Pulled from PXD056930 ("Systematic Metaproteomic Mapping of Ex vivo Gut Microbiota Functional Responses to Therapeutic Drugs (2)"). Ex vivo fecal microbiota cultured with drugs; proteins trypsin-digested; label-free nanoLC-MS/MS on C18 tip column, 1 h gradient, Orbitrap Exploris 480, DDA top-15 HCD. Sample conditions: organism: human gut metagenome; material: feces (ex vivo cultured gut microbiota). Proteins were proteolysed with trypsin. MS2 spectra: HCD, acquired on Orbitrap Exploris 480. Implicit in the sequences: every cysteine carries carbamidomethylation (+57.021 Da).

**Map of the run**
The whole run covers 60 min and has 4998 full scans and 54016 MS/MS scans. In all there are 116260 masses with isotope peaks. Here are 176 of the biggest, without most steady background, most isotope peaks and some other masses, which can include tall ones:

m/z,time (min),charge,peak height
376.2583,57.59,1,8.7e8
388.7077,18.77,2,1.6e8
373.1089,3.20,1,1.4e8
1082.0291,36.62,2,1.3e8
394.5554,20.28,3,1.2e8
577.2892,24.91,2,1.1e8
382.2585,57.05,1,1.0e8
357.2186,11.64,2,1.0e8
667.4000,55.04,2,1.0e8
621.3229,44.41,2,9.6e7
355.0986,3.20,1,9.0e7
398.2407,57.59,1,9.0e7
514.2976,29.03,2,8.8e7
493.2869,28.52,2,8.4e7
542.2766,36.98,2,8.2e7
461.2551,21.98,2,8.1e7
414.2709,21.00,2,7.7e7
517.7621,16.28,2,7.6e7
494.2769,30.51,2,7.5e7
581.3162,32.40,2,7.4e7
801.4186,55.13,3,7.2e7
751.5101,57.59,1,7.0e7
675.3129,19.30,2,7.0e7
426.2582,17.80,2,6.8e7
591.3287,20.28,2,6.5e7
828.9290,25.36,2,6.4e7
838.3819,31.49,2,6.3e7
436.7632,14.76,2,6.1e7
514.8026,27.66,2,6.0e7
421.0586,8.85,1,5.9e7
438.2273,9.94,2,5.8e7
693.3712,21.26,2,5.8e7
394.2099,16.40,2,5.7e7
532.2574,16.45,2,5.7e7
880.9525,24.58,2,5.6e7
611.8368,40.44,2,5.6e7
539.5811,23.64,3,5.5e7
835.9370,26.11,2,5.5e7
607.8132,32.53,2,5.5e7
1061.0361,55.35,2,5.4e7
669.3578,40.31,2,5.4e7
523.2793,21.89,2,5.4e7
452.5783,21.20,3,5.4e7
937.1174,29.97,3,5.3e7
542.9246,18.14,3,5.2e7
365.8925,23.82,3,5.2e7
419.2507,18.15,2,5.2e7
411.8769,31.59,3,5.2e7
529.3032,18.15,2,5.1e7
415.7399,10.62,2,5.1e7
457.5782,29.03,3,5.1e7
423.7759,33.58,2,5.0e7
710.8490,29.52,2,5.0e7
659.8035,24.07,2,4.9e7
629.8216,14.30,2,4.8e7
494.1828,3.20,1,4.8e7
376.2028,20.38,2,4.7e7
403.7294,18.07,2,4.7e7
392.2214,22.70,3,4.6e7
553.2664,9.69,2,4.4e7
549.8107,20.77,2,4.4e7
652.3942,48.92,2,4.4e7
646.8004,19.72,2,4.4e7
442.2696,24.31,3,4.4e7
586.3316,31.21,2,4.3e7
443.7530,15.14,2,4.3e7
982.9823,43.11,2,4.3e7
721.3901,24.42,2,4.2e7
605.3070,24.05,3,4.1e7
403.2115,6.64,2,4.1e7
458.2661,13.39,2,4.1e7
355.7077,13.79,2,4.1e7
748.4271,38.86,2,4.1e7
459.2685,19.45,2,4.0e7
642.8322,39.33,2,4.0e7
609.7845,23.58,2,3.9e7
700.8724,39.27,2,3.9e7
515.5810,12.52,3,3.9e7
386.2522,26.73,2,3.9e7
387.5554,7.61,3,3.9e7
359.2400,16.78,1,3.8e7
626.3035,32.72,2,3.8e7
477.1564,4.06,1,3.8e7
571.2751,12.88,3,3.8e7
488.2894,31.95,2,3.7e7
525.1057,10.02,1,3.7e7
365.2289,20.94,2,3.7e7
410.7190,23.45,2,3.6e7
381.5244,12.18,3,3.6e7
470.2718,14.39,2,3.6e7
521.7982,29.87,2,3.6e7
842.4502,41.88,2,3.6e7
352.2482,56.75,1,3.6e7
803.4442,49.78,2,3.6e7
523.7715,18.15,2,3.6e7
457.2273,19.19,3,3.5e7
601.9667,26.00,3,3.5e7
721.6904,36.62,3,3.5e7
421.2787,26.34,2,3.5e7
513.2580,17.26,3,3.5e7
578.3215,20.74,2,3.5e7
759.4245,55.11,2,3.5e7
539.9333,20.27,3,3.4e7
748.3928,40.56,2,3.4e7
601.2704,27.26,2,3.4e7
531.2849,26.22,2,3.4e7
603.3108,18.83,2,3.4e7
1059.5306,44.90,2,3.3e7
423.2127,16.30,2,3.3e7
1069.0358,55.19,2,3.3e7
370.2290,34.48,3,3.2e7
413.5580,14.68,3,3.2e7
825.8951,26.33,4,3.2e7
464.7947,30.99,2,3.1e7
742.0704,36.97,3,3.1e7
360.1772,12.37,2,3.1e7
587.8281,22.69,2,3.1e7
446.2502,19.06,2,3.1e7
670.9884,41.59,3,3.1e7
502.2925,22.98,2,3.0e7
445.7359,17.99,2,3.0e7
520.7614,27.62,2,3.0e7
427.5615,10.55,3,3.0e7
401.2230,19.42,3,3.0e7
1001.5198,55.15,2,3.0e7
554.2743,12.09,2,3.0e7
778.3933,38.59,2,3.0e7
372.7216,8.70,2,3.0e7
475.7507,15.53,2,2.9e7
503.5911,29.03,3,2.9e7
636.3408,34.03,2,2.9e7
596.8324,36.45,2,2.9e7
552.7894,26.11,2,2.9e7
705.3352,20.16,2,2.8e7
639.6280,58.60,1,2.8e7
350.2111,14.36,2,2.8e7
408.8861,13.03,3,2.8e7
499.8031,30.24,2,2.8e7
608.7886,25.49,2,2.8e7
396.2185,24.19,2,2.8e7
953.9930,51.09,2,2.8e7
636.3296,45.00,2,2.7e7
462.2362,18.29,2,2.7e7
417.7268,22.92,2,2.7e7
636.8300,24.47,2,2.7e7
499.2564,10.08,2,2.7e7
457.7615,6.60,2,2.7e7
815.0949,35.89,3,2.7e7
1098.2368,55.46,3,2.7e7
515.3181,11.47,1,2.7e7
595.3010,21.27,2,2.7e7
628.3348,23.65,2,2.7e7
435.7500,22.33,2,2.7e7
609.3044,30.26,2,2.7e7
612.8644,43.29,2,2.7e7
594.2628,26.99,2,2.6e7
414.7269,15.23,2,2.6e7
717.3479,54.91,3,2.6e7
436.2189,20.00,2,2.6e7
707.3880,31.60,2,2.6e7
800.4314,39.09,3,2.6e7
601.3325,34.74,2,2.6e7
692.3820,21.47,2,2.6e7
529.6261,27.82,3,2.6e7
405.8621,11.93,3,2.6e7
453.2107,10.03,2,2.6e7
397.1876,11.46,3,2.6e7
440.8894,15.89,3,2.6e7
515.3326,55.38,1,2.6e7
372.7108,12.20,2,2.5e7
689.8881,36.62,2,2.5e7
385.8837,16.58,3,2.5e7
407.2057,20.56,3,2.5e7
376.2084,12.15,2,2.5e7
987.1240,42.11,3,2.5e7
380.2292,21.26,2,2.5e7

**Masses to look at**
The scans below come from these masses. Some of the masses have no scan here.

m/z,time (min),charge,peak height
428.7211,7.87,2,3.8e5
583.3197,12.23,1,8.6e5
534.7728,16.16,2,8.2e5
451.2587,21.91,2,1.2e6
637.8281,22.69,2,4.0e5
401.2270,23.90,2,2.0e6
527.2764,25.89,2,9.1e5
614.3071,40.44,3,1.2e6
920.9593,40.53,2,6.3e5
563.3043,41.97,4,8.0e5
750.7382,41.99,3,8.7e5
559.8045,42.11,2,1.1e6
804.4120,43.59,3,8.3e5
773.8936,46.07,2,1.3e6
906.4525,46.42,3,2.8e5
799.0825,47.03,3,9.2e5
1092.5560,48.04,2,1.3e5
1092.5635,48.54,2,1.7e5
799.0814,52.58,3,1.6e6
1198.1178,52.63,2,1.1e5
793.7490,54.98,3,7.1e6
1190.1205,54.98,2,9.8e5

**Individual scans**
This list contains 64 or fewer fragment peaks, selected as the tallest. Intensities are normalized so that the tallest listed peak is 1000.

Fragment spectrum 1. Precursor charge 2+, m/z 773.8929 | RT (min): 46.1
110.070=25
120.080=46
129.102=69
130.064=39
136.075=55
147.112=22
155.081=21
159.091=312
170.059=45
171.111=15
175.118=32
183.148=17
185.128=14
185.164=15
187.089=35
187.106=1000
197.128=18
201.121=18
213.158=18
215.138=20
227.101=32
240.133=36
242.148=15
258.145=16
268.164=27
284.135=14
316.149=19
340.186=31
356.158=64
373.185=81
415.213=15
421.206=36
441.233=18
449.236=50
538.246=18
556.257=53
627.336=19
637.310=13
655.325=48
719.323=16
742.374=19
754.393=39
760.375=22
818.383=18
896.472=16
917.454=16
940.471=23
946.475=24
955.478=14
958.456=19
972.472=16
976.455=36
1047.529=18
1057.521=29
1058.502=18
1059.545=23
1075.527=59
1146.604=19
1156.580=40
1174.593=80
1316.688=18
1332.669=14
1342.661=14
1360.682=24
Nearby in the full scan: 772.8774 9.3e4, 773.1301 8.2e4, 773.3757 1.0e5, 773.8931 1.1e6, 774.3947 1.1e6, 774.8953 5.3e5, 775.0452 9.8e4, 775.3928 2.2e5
ID: EKYPELTDVVWPA
Assignment confidence: almost certain, 99%
Ions assigned:
136.075 → imm(Y)
159.091 → imm(W)
187.106 → y2
197.128 → internal-LT-H2O
215.138 → internal-LT
227.101 → internal-PE
240.133 → b2-H2O
258.145 → b2
316.149 → internal-TDV
340.186 → internal-PEL
373.185 → y3
415.213 → internal-TDVV
421.206 → b3
441.233 → internal-PELT
556.257 → internal-PELTD
655.325 → internal-PELTDV
742.374 → b6-H2O
760.375 → b6
976.455 → b8
1047.529 → a9
1057.521 → b9-H2O
1058.502 → b9-NH3
1075.527 → b9
1146.604 → a10
1156.580 → b10-H2O
1174.593 → b10
1342.661 → b11-H2O

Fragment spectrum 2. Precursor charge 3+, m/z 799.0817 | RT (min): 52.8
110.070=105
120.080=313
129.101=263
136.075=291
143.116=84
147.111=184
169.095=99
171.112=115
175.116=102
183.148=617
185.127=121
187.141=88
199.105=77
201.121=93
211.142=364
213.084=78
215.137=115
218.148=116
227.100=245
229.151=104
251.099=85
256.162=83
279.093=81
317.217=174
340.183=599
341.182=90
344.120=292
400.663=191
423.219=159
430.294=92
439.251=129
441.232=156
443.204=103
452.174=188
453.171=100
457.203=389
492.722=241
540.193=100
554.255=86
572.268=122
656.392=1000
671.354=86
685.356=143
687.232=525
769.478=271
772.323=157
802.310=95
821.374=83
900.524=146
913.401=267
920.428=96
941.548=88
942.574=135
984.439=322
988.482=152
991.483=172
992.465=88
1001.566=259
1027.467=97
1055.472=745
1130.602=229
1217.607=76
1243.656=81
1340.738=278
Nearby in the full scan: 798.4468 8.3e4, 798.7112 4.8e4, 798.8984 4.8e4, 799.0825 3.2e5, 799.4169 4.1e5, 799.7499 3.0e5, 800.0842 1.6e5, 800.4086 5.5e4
ID: HGETDM[Oxidation]IIAAPIETMIPEIVAK
Assignment confidence: almost certain, 99%
Ions assigned:
110.070 → imm(H)
129.101 → y1-H2O
143.116 → internal-VA-CO
147.111 → y1
169.095 → internal-AP
171.112 → internal-VA
183.148 → internal-PI-CO
185.127 → internal-IA
199.105 → internal-PE-CO
201.121 → y2-NH3
211.142 → internal-PI
218.148 → y2
227.100 → internal-PE
256.162 → internal-IAA
317.217 → y3
340.183 → internal-PIE
344.120 → b6++
400.663 → b7++
430.294 → y4
439.251 → internal-PEIV
441.232 → internal-PIET
457.203 → b8++
492.722 → b9++
572.268 → internal-PIETM
656.392 → y6
685.356 → internal-PIETMI
687.232 → b6
769.478 → y7
913.401 → b8
984.439 → b9
1001.566 → y9
1055.472 → b10
1130.602 → y10
1340.738 → y12

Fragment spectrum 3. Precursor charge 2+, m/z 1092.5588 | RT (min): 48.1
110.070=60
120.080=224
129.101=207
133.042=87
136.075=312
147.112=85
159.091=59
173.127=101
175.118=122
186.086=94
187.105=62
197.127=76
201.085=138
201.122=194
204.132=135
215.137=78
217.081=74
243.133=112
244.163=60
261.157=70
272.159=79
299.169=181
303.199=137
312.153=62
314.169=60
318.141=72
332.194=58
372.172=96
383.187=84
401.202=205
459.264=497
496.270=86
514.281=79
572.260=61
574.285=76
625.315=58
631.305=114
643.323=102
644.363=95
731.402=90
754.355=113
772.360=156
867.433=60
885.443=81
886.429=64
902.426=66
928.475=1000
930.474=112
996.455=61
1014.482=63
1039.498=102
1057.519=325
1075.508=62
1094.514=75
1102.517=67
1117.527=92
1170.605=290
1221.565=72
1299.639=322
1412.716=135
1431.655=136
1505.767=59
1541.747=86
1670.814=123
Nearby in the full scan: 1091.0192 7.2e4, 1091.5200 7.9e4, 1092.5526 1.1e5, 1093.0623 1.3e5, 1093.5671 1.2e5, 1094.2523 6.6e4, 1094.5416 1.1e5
ID: SLAEIEEIELEPSLGN[Deamidated]GGLGR
Assignment confidence: almost certain, 99%
Ions assigned:
173.127 → a2
175.118 → y1
201.085 → internal-AE
201.122 → b2
215.137 → internal-EI-CO
243.133 → internal-EI
244.163 → a3
272.159 → b3
314.169 → internal-LAE
372.172 → internal-EIE
383.187 → b4-H2O
401.202 → b4
459.264 → y5
496.270 → b5-H2O
514.281 → b5
574.285 → y6
625.315 → b6-H2O
631.305 → y7
643.323 → b6
754.355 → b7-H2O
772.360 → b7
867.433 → b8-H2O
885.443 → b8
928.475 → y10
1014.482 → b9
1039.498 → y11-H2O
1057.519 → y11
1170.605 → y12
1299.639 → y13
1412.716 → y14
1541.747 → y15
1670.814 → y16

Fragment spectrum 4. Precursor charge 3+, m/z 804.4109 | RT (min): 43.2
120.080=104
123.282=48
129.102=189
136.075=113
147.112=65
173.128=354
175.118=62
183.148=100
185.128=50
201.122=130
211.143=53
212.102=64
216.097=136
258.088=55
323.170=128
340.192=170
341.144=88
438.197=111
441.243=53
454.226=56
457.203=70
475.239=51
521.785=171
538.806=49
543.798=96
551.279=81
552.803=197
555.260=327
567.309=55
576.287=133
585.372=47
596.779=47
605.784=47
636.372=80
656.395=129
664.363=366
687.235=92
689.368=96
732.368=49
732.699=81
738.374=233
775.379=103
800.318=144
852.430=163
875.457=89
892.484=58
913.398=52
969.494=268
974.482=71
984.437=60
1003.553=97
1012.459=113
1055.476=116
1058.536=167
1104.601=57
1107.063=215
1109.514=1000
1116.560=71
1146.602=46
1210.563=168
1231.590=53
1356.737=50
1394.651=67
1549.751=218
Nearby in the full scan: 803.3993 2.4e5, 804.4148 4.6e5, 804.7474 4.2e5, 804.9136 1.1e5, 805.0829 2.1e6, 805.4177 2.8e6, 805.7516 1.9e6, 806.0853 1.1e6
Compared with scan 2, the neutral mass is about 15.99 Da heavier. Recurring here: scan 2's b6, b8, b8++, b9, b10, y1 and y6. Moved by the same mass: scan 2's y10 to 1146.602, y12 to 1356.737.
ID: HGETDM[Oxidation]IIAAPIETM[Oxidation]IPEIVAK
Assignment confidence: highly likely, 90%
Ions assigned:
129.102 → y1-H2O
147.112 → y1
201.122 → y2-NH3
457.203 → b8++
656.395 → y6
687.235 → b6
800.318 → b7
913.398 → b8
984.437 → b9
1055.476 → b10
1146.602 → y10
1356.737 → y12
1394.651 → b13

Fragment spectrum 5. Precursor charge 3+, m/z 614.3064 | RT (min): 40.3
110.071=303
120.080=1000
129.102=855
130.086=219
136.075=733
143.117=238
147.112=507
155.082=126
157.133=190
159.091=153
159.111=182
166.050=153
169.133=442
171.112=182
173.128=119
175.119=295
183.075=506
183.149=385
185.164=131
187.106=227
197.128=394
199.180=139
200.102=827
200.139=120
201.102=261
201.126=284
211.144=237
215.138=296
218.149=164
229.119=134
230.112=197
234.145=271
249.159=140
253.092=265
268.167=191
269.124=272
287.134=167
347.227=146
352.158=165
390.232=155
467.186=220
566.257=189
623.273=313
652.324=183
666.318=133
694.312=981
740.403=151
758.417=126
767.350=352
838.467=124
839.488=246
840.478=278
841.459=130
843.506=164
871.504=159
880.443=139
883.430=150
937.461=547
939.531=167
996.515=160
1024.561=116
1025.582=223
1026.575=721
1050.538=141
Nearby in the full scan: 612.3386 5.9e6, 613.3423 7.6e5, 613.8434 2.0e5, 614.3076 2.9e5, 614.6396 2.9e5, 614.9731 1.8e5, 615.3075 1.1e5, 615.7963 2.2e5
ID: DHVDVGAPLGLDFDTAAK
Assignment confidence: almost certain, 99%
Ions assigned:
110.071 → imm(H)
120.080 → imm(F)
129.102 → y1-H2O
130.086 → y1-NH3
147.112 → y1
187.106 → y4-NH3++
200.139 → y2-H2O
201.126 → y2-NH3
218.149 → y2
253.092 → b2
268.167 → internal-PLG
352.158 → b3
390.232 → y4
467.186 → b4
566.257 → b5
623.273 → b6
652.324 → y6
666.318 → a7
694.312 → b7
767.350 → y7
880.443 → y8
937.461 → y9
1050.538 → y10

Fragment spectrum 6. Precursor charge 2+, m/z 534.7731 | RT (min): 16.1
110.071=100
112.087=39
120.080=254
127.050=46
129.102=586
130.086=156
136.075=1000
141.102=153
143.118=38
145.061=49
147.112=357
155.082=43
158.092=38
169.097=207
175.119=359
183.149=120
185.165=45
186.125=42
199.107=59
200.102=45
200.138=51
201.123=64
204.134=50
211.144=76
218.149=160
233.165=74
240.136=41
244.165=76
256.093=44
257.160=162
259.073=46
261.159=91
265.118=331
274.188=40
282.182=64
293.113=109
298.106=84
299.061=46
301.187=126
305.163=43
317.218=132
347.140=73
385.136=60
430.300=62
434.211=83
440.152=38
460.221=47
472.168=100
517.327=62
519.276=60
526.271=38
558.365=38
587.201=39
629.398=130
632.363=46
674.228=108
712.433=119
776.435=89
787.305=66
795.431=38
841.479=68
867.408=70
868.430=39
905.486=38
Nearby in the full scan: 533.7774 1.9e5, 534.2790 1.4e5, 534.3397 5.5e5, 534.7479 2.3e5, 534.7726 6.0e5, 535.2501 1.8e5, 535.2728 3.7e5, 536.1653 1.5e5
ID: YEM[Oxidation]AQIVAK
Assignment confidence: almost certain, 99%
Ions assigned:
129.102 → y1-H2O
130.086 → y1-NH3
136.075 → imm(Y)
147.112 → y1
200.138 → y2-H2O
201.123 → y2-NH3
218.149 → y2
265.118 → a2
293.113 → b2
317.218 → y3
347.140 → internal-M[Oxidation]AQ
430.300 → y4
440.152 → b3
460.221 → internal-M[Oxidation]AQI
558.365 → y5
629.398 → y6
712.433 → y7-CH4SO
776.435 → y7
841.479 → y8-CH4SO
905.486 → y8

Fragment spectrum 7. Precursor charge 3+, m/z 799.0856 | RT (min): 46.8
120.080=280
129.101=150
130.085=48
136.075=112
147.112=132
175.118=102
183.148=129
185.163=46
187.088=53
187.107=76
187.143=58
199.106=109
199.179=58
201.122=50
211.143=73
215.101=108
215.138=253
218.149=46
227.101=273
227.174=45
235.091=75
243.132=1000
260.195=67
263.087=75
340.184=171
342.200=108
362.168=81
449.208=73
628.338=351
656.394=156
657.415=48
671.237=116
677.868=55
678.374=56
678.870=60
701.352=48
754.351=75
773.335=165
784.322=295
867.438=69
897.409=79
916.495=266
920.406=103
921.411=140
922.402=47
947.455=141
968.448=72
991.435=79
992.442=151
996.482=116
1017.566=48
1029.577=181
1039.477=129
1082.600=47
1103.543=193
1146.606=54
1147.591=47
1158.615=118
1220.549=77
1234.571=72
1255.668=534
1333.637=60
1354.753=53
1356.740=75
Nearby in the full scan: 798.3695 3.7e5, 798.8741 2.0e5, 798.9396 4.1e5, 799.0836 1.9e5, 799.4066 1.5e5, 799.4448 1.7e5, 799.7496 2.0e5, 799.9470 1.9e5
The same precursor as scan 2, but 6 min earlier. A modification may sit on another residue here, which would move the fragments between the two sites. Shared peaks include that scan's y1, y2 and y6.
ID: HGETDMIIAAPIETM[Oxidation]IPEIVAK
Assignment confidence: highly likely, 90%
Ions assigned:
129.101 → y1-H2O
130.085 → y1-NH3
147.112 → y1
201.122 → y2-NH3
218.149 → y2
449.208 → b8++
656.394 → y6
671.237 → b6
678.870 → y12++
784.322 → b7
897.409 → b8
916.495 → y8
968.448 → b9
1017.566 → y9
1039.477 → b10
1082.600 → y10-CH4SO
1146.606 → y10
1356.740 → y12
Another precursor seems to contribute: IEVPEIGEEVIEIK/2 at m/z 798.94, with b2 243.132, y2 260.195, b3 342.200, b8 867.438, b9 996.482, y9 1029.577, y10 1158.615, y11 1255.668

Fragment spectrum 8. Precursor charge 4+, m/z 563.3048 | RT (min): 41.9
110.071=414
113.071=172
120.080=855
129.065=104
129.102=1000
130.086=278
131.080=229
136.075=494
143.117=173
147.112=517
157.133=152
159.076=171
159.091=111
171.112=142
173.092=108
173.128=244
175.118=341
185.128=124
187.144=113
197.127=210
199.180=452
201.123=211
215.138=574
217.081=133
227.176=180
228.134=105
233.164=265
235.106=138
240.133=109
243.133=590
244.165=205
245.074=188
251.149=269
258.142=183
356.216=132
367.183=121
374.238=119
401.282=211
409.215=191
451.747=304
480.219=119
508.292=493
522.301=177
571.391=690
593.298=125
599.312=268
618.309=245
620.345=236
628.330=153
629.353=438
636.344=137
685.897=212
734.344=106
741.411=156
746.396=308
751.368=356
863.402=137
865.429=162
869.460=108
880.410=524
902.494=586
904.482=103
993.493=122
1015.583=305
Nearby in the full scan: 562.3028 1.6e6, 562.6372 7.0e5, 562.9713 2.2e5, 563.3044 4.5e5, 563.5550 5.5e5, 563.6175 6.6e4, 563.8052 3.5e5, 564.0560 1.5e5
ID: GTLHLNDELEILGVKEDVQK
Assignment confidence: almost certain, 99%
Ions assigned:
110.071 → imm(H)
129.102 → y1-H2O
130.086 → y1-NH3
131.080 → a2
143.117 → internal-LG-CO
147.112 → y1
159.076 → b2
171.112 → internal-LG
187.144 → internal-TL-CO
197.127 → internal-TL-H2O
199.180 → internal-IL-CO
215.138 → internal-TL
217.081 → internal-DE-CO
227.176 → internal-IL
228.134 → internal-LN
243.133 → internal-EL
244.165 → a3
245.074 → internal-DE
251.149 → internal-LH
258.142 → y2-NH3
356.216 → internal-LEI
367.183 → b7-H2O++
374.238 → y3
409.215 → b4
451.747 → y8++
480.219 → internal-HLND
508.292 → y9++
522.301 → b5
618.309 → y5
620.345 → y11-H2O++
629.353 → y11++
636.344 → b6
685.897 → y12++
734.344 → b7-NH3
741.411 → y13-H2O++
746.396 → y6
751.368 → b7
863.402 → b8-NH3
880.410 → b8
902.494 → y8
993.493 → b9
1015.583 → y9

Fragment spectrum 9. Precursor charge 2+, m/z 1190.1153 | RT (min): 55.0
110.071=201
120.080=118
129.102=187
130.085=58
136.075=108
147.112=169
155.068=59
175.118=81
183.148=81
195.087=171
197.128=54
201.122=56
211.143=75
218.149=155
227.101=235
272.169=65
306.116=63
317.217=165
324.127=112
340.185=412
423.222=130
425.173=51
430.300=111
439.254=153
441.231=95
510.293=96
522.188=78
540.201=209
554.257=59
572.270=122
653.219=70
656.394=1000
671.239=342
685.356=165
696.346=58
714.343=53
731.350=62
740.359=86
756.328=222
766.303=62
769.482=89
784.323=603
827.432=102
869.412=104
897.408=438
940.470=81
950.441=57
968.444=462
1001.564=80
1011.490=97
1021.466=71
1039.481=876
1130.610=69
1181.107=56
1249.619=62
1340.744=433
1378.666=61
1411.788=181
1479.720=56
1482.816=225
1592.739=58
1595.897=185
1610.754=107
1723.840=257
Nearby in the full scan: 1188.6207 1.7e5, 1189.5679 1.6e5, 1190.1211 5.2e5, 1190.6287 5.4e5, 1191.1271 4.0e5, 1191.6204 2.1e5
Against scan 2, the neutral mass is about 16.01 Da lighter. Recurring here: scan 2's y2, y3, y4, y6, y7, y9, y10 and y12. Moved by the same mass: that scan's b6 to 671.239, b8 to 897.408, b9 to 968.444, b10 to 1039.481.
ID: HGETDMIIAAPIETMIPEIVAK
Assignment confidence: almost certain, 99%
Ions assigned:
110.071 → imm(H)
129.102 → y1-H2O
130.085 → y1-NH3
147.112 → y1
183.148 → internal-PI-CO
195.087 → b2
201.122 → y2-NH3
211.143 → internal-PI
218.149 → y2
227.101 → internal-PE
306.116 → b3-H2O
317.217 → y3
324.127 → b3
340.185 → internal-PIE
425.173 → b4
430.300 → y4
439.254 → internal-PEIV
441.231 → internal-PIET
510.293 → internal-PEIVA
522.188 → b5-H2O
540.201 → b5
572.270 → internal-PIETM
656.394 → y6
671.239 → b6
685.356 → internal-PIETMI
731.350 → b14-H2O++
740.359 → b14++
756.328 → a7
769.482 → y7
784.323 → b7
869.412 → a8
897.408 → b8
950.441 → b9-H2O
968.444 → b9
1001.564 → y9
1011.490 → a10
1021.466 → b10-H2O
1039.481 → b10
1130.610 → y10
1181.107 → precursor-H2O++
1249.619 → b12
1340.744 → y12
1378.666 → b13
1411.788 → y13
1479.720 → b14
1482.816 → y14
1592.739 → b15-H2O
1595.897 → y15
1610.754 → b15
1723.840 → b16

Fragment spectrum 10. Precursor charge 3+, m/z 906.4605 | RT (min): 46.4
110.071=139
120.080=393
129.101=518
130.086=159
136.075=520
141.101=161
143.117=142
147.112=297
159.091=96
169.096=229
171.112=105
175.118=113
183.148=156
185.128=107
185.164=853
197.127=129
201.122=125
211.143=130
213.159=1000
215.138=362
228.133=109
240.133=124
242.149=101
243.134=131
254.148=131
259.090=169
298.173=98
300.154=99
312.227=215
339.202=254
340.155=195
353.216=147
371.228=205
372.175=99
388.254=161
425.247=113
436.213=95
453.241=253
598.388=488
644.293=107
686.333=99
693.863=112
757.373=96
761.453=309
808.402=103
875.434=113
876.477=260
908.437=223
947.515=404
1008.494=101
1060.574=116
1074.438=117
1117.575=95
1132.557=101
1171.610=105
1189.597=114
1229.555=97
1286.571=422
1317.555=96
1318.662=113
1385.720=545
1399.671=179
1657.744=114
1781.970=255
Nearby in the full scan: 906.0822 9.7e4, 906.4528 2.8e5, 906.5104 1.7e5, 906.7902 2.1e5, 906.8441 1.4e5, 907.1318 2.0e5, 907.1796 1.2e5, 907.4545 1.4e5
ID: IVVVYNHDCEGIEELADYPIQIK
Assignment confidence: highly likely, 90%
Ions assigned:
110.071 → imm(H)
129.101 → y1-H2O
130.086 → y1-NH3
136.075 → imm(Y)
143.117 → internal-GI-CO
147.112 → y1
171.112 → internal-GI
183.148 → internal-PI-CO
185.128 → internal-LA
185.164 → a2
211.143 → internal-PI
213.159 → b2
215.138 → internal-IE-CO
242.149 → internal-IQ
243.134 → internal-IE
259.090 → internal-EE
300.154 → internal-EGI
312.227 → b3
339.202 → internal-PIQ
371.228 → y3-NH3
372.175 → internal-IEE
388.254 → y3
598.388 → y5
761.453 → y6
876.477 → y7
947.515 → y8
1229.555 → b10
1286.571 → b11
1399.671 → b12
1657.744 → b14

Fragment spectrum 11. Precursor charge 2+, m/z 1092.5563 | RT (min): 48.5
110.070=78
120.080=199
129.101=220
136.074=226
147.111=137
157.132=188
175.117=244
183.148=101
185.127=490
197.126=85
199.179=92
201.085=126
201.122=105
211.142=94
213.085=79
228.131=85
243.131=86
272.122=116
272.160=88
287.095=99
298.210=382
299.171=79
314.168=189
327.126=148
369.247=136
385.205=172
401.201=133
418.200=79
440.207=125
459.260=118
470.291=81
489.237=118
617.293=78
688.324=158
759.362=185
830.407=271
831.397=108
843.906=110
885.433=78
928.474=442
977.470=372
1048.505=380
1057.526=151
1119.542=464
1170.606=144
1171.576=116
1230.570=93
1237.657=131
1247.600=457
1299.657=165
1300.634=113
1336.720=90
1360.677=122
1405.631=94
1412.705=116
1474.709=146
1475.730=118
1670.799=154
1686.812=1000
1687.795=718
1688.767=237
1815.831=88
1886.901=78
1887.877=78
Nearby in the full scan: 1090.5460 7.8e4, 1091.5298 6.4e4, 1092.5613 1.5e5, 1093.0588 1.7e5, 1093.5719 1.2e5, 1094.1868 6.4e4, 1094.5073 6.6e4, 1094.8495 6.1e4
The same precursor as scan 3 and at about the same time. The peaks in common include scan 3's b4, y1, y5, y10, y11, y12, y13 and y16.
ID: SLAEIEEIELEPSLGN[Deamidated]GGLGR
Assignment confidence: more likely than not, 80%
Alternative assignments: another sequence or form (less likely, 20%)
Ions assigned:
175.117 → y1
201.122 → b2
272.160 → b3
401.201 → b4
459.260 → y5
928.474 → y10
1057.526 → y11
1170.606 → y12
1299.657 → y13
1670.799 → y16

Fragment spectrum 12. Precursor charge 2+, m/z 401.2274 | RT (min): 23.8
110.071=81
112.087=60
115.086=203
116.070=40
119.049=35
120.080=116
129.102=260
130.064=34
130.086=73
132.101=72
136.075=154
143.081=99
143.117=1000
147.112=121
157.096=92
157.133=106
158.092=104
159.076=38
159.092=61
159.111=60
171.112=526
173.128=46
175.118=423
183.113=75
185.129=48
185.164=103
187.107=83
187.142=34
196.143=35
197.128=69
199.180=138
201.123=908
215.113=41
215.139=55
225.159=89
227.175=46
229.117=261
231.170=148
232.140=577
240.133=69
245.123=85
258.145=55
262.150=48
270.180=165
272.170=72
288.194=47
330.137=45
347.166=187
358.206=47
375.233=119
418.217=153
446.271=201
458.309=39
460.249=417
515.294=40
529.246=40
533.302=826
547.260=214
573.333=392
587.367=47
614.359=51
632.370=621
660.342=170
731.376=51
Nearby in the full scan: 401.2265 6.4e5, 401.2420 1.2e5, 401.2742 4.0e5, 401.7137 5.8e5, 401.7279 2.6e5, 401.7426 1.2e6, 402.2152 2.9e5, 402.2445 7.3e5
ID: unassigned

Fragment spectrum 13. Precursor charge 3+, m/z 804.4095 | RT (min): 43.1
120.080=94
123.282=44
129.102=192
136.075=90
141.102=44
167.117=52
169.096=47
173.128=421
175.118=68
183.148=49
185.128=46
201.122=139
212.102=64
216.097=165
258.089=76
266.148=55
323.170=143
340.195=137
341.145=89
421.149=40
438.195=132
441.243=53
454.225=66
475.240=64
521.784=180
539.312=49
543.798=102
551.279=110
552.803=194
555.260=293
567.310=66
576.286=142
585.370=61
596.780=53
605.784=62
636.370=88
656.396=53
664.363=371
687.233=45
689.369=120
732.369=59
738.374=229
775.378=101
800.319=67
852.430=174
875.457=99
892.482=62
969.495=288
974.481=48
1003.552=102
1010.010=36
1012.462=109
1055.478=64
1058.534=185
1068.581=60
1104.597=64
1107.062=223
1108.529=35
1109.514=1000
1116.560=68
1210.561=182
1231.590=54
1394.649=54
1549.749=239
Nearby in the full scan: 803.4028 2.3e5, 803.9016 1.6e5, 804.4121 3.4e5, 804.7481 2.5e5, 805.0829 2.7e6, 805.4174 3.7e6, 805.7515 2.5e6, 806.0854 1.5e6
The same precursor as scan 4 and at about the same time. Recurring here: that scan's b6, b7, b10, b13 and y6.
ID: HGETDM[Oxidation]IIAAPIETM[Oxidation]IPEIVAK
Assignment confidence: about even, 60%
Alternative assignments: another sequence or form (about even, 40%)
Ions assigned:
129.102 → y1-H2O
201.122 → y2-NH3
656.396 → y6
687.233 → b6
800.319 → b7
1055.478 → b10
1394.649 → b13

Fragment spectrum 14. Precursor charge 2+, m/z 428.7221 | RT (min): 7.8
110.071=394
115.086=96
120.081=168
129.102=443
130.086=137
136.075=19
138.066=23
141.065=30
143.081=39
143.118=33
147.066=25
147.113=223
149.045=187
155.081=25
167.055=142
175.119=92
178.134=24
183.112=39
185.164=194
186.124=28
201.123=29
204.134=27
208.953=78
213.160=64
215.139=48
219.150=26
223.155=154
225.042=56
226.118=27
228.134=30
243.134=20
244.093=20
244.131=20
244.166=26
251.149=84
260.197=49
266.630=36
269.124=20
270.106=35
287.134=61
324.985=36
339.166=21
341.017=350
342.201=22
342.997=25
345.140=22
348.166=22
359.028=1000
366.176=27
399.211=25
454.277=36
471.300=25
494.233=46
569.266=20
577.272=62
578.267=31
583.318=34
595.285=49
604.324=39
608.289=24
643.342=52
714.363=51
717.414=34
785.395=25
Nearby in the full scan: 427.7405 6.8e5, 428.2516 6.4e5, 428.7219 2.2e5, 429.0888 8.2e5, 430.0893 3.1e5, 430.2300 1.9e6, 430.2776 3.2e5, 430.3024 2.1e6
ID: AAMEHGLK
Assignment confidence: almost certain, 99%
Ions assigned:
110.071 → imm(H)
115.086 → a2
129.102 → y1-H2O
130.086 → y1-NH3
143.081 → b2
147.113 → y1
260.197 → y2
454.277 → y4
583.318 → y5
714.363 → y6
785.395 → y7
Another precursor seems to contribute: HIDQTLK/2 at m/z 427.74, with b2 251.149, b3 366.176, b4 494.233, b5 595.285, y6 717.414

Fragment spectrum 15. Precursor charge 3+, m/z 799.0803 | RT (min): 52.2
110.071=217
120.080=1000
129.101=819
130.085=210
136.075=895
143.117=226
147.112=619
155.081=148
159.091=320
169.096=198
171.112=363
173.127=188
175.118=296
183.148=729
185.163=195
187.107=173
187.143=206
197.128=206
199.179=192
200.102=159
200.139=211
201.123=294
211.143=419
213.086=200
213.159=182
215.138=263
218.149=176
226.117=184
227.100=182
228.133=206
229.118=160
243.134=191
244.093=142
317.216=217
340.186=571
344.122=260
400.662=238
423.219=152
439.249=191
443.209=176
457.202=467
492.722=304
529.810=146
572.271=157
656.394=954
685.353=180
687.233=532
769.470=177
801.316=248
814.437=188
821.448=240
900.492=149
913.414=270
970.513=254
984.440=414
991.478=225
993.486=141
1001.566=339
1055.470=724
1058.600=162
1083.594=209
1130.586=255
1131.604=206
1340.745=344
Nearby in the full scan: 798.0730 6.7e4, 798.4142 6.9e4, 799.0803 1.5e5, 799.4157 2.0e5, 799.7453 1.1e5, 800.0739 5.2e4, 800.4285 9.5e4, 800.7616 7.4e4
Same precursor as scan 2. Shared peaks include that scan's b10, y1, y2, y3, y6, y7, y9 and y12.
ID: HGETDM[Oxidation]IIAAPIETMIPEIVAK
Assignment confidence: almost certain, 99%
Ions assigned:
110.071 → imm(H)
129.101 → y1-H2O
130.085 → y1-NH3
147.112 → y1
200.139 → y2-H2O
201.123 → y2-NH3
218.149 → y2
317.216 → y3
340.186 → internal-PIE
344.122 → b6++
400.662 → b7++
439.249 → internal-PEIV
457.202 → b8++
492.722 → b9++
572.271 → internal-PIETM
656.394 → y6
685.353 → internal-PIETMI
687.233 → b6
769.470 → y7
913.414 → b8
984.440 → b9
991.478 → b10-CH4SO
1001.566 → y9
1055.470 → b10
1340.745 → y12

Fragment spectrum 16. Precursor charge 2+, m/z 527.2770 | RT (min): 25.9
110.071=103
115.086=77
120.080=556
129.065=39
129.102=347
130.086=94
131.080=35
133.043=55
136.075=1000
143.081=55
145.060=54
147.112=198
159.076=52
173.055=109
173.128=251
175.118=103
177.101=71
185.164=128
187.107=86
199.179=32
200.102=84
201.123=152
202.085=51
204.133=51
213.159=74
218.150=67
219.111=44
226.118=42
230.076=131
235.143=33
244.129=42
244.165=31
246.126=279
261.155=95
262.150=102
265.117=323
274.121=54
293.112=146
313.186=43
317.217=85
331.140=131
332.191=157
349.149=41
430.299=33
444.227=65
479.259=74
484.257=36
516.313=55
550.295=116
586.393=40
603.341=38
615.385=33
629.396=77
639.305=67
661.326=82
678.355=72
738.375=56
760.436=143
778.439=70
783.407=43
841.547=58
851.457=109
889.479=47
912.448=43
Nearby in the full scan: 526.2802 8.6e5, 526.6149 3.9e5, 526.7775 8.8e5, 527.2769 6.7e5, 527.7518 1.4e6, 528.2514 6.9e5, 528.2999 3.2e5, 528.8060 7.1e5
ID: YEMAQIVAK picked at isotope +1
Assignment confidence: almost certain, 99%
Ions assigned:
129.102 → y1-H2O
130.086 → y1-NH3
136.075 → imm(Y)
147.112 → y1
201.123 → y2-NH3
218.150 → y2
265.117 → a2
293.112 → b2
313.186 → internal-AQI
317.217 → y3
331.140 → internal-MAQ
430.299 → y4
444.227 → internal-MAQI
629.396 → y6
760.436 → y7
889.479 → y8

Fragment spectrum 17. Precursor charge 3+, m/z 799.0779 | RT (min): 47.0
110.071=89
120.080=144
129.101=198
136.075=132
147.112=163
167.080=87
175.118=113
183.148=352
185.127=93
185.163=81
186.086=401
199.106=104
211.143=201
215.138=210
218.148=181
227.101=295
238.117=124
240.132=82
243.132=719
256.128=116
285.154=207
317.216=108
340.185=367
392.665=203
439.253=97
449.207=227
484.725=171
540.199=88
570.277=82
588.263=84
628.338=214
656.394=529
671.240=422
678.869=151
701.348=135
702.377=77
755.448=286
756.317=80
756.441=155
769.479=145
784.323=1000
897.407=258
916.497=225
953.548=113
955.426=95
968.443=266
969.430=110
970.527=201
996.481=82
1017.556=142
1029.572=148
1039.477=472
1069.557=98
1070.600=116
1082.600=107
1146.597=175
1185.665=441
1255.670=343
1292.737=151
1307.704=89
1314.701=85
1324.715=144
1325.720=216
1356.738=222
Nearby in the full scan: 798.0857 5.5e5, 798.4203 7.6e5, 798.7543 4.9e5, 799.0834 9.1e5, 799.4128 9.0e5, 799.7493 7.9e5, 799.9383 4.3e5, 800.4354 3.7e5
Same precursor as scan 15, but 5 min earlier. A modification may sit on another residue here, which would move the fragments between the two sites. The peaks in common include that scan's y1, y2, y3, y6 and y7.
ID: HGETDMIIAAPIETM[Oxidation]IPEIVAK
Assignment confidence: almost certain, 99%
Ions assigned:
110.071 → imm(H)
129.101 → y1-H2O
147.112 → y1
218.148 → y2
240.132 → internal-AAP
317.216 → y3
340.185 → internal-PIE
392.665 → b7++
449.207 → b8++
484.725 → b9++
540.199 → b5
588.263 → internal-PIETM[Oxidation]
656.394 → y6
671.240 → b6
678.869 → y12++
701.348 → internal-PIETM[Oxidation]I
769.479 → y7
784.323 → b7
897.407 → b8
968.443 → b9
1017.556 → y9
1039.477 → b10
1082.600 → y10-CH4SO
1146.597 → y10
1292.737 → y12-CH4SO
1356.738 → y12
Another precursor seems to contribute: IEVPEIGEEVIEIK/2 at m/z 798.94, with b2 243.132, b4 439.253, y8 916.497, b9 996.481, y9 1029.572, y11 1255.670

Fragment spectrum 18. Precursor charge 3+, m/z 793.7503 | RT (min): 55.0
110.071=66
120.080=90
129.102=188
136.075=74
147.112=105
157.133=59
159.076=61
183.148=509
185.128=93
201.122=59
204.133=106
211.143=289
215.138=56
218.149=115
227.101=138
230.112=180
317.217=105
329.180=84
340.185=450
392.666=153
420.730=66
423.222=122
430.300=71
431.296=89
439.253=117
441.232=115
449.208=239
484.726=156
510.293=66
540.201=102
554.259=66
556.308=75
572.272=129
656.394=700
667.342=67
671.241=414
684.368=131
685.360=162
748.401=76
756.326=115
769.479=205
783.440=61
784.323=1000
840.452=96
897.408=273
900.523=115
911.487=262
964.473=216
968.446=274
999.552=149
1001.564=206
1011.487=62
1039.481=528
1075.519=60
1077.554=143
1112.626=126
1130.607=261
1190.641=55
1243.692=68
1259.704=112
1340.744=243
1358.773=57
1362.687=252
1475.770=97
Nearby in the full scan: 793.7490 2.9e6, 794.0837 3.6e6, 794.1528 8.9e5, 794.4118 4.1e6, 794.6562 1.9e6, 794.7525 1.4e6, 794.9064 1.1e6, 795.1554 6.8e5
The same neutral mass as scan 9, at another charge and at about the same time. Recurring here: scan 9's y2, y3, y4, y6, y7, y9, y10 and y12.
ID: HGETDMIIAAPIETMIPEIVAK
Assignment confidence: almost certain, 99%
Ions assigned:
110.071 → imm(H)
129.102 → y1-H2O
147.112 → y1
157.133 → internal-IA-CO
183.148 → internal-PI-CO
185.128 → internal-IA
201.122 → y2-NH3
211.143 → internal-PI
218.149 → y2
227.101 → internal-PE
317.217 → y3
340.185 → internal-PIE
392.666 → b7++
430.300 → y4
439.253 → internal-PEIV
441.232 → internal-PIET
449.208 → b8++
484.726 → b9++
510.293 → internal-PEIVA
540.201 → b5
572.272 → internal-PIETM
656.394 → y6
671.241 → b6
685.360 → internal-PIETMI
756.326 → a7
769.479 → y7
784.323 → b7
897.408 → b8
900.523 → y8
968.446 → b9
1001.564 → y9
1011.487 → a10
1039.481 → b10
1130.607 → y10
1243.692 → y11
1340.744 → y12

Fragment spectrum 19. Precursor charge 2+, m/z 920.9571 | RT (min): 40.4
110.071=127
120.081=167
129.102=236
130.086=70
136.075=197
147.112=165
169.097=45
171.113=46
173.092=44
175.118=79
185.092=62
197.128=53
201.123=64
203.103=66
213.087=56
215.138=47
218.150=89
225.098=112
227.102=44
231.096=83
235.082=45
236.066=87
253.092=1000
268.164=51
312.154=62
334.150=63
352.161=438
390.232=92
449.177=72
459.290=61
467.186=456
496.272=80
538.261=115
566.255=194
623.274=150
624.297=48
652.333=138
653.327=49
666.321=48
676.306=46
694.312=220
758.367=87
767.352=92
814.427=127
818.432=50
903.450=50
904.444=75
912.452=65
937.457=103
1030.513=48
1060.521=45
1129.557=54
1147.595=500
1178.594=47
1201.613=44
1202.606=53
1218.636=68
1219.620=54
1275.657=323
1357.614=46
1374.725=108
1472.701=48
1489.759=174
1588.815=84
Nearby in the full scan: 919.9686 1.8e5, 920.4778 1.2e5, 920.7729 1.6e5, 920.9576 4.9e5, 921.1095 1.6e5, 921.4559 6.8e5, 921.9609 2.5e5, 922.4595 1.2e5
The same neutral mass as scan 5, at another charge and at about the same time. Recurring here: that scan's b6, b7, y1, y2, y4, y6, y7 and y9.
ID: DHVDVGAPLGLDFDTAAK
Assignment confidence: almost certain, 99%
Ions assigned:
110.071 → imm(H)
120.081 → imm(F)
129.102 → y1-H2O
130.086 → y1-NH3
147.112 → y1
169.097 → internal-AP
171.113 → internal-LG
173.092 → internal-TA
201.123 → y2-NH3
218.150 → y2
225.098 → a2
235.082 → b2-H2O
253.092 → b2
268.164 → internal-PLG
334.150 → b3-H2O
352.161 → b3
390.232 → y4
449.177 → b4-H2O
467.186 → b4
496.272 → internal-PLGLD
538.261 → a5
566.255 → b5
623.274 → b6
652.333 → y6
666.321 → a7
676.306 → b7-H2O
694.312 → b7
767.352 → y7
904.444 → b9
912.452 → precursor-NH3++
937.457 → y9
1147.595 → y11
1201.613 → y12-NH3
1202.606 → y12-NH3 isotope
1218.636 → y12
1275.657 → y13
1374.725 → y14
1472.701 → y15-NH3
1489.759 → y15
1588.815 → y16

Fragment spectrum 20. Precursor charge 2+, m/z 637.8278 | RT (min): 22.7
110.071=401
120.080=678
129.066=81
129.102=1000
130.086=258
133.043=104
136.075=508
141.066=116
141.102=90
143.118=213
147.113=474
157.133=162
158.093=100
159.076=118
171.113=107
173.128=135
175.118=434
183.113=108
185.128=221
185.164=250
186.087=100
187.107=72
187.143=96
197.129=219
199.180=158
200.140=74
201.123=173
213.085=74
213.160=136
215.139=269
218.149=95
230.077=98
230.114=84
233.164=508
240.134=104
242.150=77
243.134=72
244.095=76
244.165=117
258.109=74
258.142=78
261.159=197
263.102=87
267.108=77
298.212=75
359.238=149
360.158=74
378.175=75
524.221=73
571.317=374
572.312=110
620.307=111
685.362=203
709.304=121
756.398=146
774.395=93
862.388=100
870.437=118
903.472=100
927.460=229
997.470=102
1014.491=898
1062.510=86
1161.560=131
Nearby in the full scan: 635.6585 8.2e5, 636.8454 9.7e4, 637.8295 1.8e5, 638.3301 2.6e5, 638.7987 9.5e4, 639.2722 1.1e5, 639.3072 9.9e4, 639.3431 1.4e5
ID: IFSGNANPDLAR
Assignment confidence: almost certain, 99%
Ions assigned:
120.080 → imm(F)
158.093 → y1-NH3
175.118 → y1
233.164 → a2
261.159 → b2
359.238 → y3
571.317 → y5
685.362 → y6
756.398 → y7
870.437 → y8
927.460 → y9
997.470 → y10-NH3
1014.491 → y10
1161.560 → y11

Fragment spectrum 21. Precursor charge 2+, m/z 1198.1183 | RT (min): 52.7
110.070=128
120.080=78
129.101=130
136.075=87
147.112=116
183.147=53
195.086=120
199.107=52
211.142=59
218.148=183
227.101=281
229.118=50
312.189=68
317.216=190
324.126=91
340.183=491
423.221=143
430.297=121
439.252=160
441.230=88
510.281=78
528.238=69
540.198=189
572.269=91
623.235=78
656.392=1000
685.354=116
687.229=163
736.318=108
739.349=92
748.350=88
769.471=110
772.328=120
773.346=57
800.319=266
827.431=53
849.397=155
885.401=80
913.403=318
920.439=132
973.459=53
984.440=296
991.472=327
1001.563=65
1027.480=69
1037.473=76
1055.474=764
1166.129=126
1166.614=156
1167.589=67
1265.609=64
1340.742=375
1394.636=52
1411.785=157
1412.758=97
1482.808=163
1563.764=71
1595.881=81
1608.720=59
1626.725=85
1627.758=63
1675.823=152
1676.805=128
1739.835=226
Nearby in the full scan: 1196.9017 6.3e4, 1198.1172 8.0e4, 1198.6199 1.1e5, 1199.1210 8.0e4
Same neutral mass as scan 2, in a different charge state and at about the same time. The peaks in common include that scan's y1, y2, y3, y4, y6, y7, y9 and y12.
ID: HGETDM[Oxidation]IIAAPIETMIPEIVAK
Assignment confidence: almost certain, 99%
Ions assigned:
110.070 → imm(H)
129.101 → y1-H2O
147.112 → y1
183.147 → internal-PI-CO
195.086 → b2
199.107 → internal-PE-CO
211.142 → internal-PI
218.148 → y2
227.101 → internal-PE
317.216 → y3
324.126 → b3
340.183 → internal-PIE
430.297 → y4
439.252 → internal-PEIV
441.230 → internal-PIET
540.198 → b5
572.269 → internal-PIETM
623.235 → b6-CH4SO
656.392 → y6
685.354 → internal-PIETMI
687.229 → b6
736.318 → b7-CH4SO
739.349 → b14-H2O++
748.350 → b14++
769.471 → y7
772.328 → a7
800.319 → b7
849.397 → b8-CH4SO
885.401 → a8
913.403 → b8
920.439 → b9-CH4SO
984.440 → b9
991.472 → b10-CH4SO
1001.563 → y9
1027.480 → a10
1037.473 → b10-H2O
1055.474 → b10
1265.609 → b12
1340.742 → y12
1394.636 → b13
1411.785 → y13
1482.808 → y14
1595.881 → y15
1608.720 → b15-H2O
1626.725 → b15
1675.823 → b16-CH4SO
1739.835 → b16

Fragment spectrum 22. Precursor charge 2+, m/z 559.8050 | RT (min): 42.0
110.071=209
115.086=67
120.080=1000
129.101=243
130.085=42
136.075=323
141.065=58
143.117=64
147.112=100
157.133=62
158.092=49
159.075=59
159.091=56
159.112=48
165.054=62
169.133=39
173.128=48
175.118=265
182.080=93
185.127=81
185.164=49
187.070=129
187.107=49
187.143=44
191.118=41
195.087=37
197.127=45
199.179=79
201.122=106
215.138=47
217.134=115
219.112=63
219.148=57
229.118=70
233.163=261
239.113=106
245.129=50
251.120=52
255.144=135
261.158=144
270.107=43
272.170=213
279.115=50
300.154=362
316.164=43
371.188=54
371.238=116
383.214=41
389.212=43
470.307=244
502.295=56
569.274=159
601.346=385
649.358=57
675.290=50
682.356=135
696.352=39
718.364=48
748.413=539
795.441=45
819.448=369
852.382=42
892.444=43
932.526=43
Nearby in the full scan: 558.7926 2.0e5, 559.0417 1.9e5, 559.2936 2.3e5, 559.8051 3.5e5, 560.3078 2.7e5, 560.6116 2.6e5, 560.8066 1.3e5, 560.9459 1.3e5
ID: ADLAFMVVPR
Assignment confidence: almost certain, 99%
Ions assigned:
120.080 → imm(F)
157.133 → internal-LA-CO
158.092 → y1-NH3
159.075 → a2
169.133 → internal-VP-CO
175.118 → y1
185.127 → internal-LA
187.070 → b2
191.118 → internal-AF-CO
197.127 → internal-VP
201.122 → internal-DL-CO
219.112 → internal-AF
229.118 → internal-DL
251.120 → internal-FM-CO
255.144 → y2-NH3
272.170 → y2
279.115 → internal-FM
300.154 → b3
371.188 → b4
371.238 → y3
470.307 → y4
601.346 → y5
748.413 → y6
819.448 → y7
932.526 → y8
Another precursor seems to contribute: LFVSPGDKLYEGMIIGEHAR/4 at m/z 558.79, with b2 261.158, y3 383.214, y5 569.274, y6 682.356, y7 795.441

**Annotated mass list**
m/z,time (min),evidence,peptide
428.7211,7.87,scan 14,AAMEHGLK
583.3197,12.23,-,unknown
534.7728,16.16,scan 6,YEM[Oxidation]AQIVAK
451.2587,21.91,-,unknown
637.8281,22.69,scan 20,IFSGNANPDLAR
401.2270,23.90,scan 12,unknown
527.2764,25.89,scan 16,YEMAQIVAK picked at isotope +1
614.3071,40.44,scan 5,DHVDVGAPLGLDFDTAAK
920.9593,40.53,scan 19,DHVDVGAPLGLDFDTAAK
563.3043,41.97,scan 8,GTLHLNDELEILGVKEDVQK
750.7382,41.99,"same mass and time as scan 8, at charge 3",GTLHLNDELEILGVKEDVQK
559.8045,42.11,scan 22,ADLAFMVVPR
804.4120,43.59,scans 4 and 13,HGETDM[Oxidation]IIAAPIETM[Oxidation]IPEIVAK
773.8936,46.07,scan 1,EKYPELTDVVWPA
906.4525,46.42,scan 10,IVVVYNHDCEGIEELADYPIQIK
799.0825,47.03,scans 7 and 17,HGETDMIIAAPIETM[Oxidation]IPEIVAK
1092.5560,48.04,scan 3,SLAEIEEIELEPSLGN[Deamidated]GGLGR
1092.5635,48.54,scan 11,SLAEIEEIELEPSLGN[Deamidated]GGLGR (uncertain)
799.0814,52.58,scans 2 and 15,HGETDM[Oxidation]IIAAPIETMIPEIVAK
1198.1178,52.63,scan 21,HGETDM[Oxidation]IIAAPIETMIPEIVAK
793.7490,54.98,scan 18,HGETDMIIAAPIETMIPEIVAK
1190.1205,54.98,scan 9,HGETDMIIAAPIETMIPEIVAK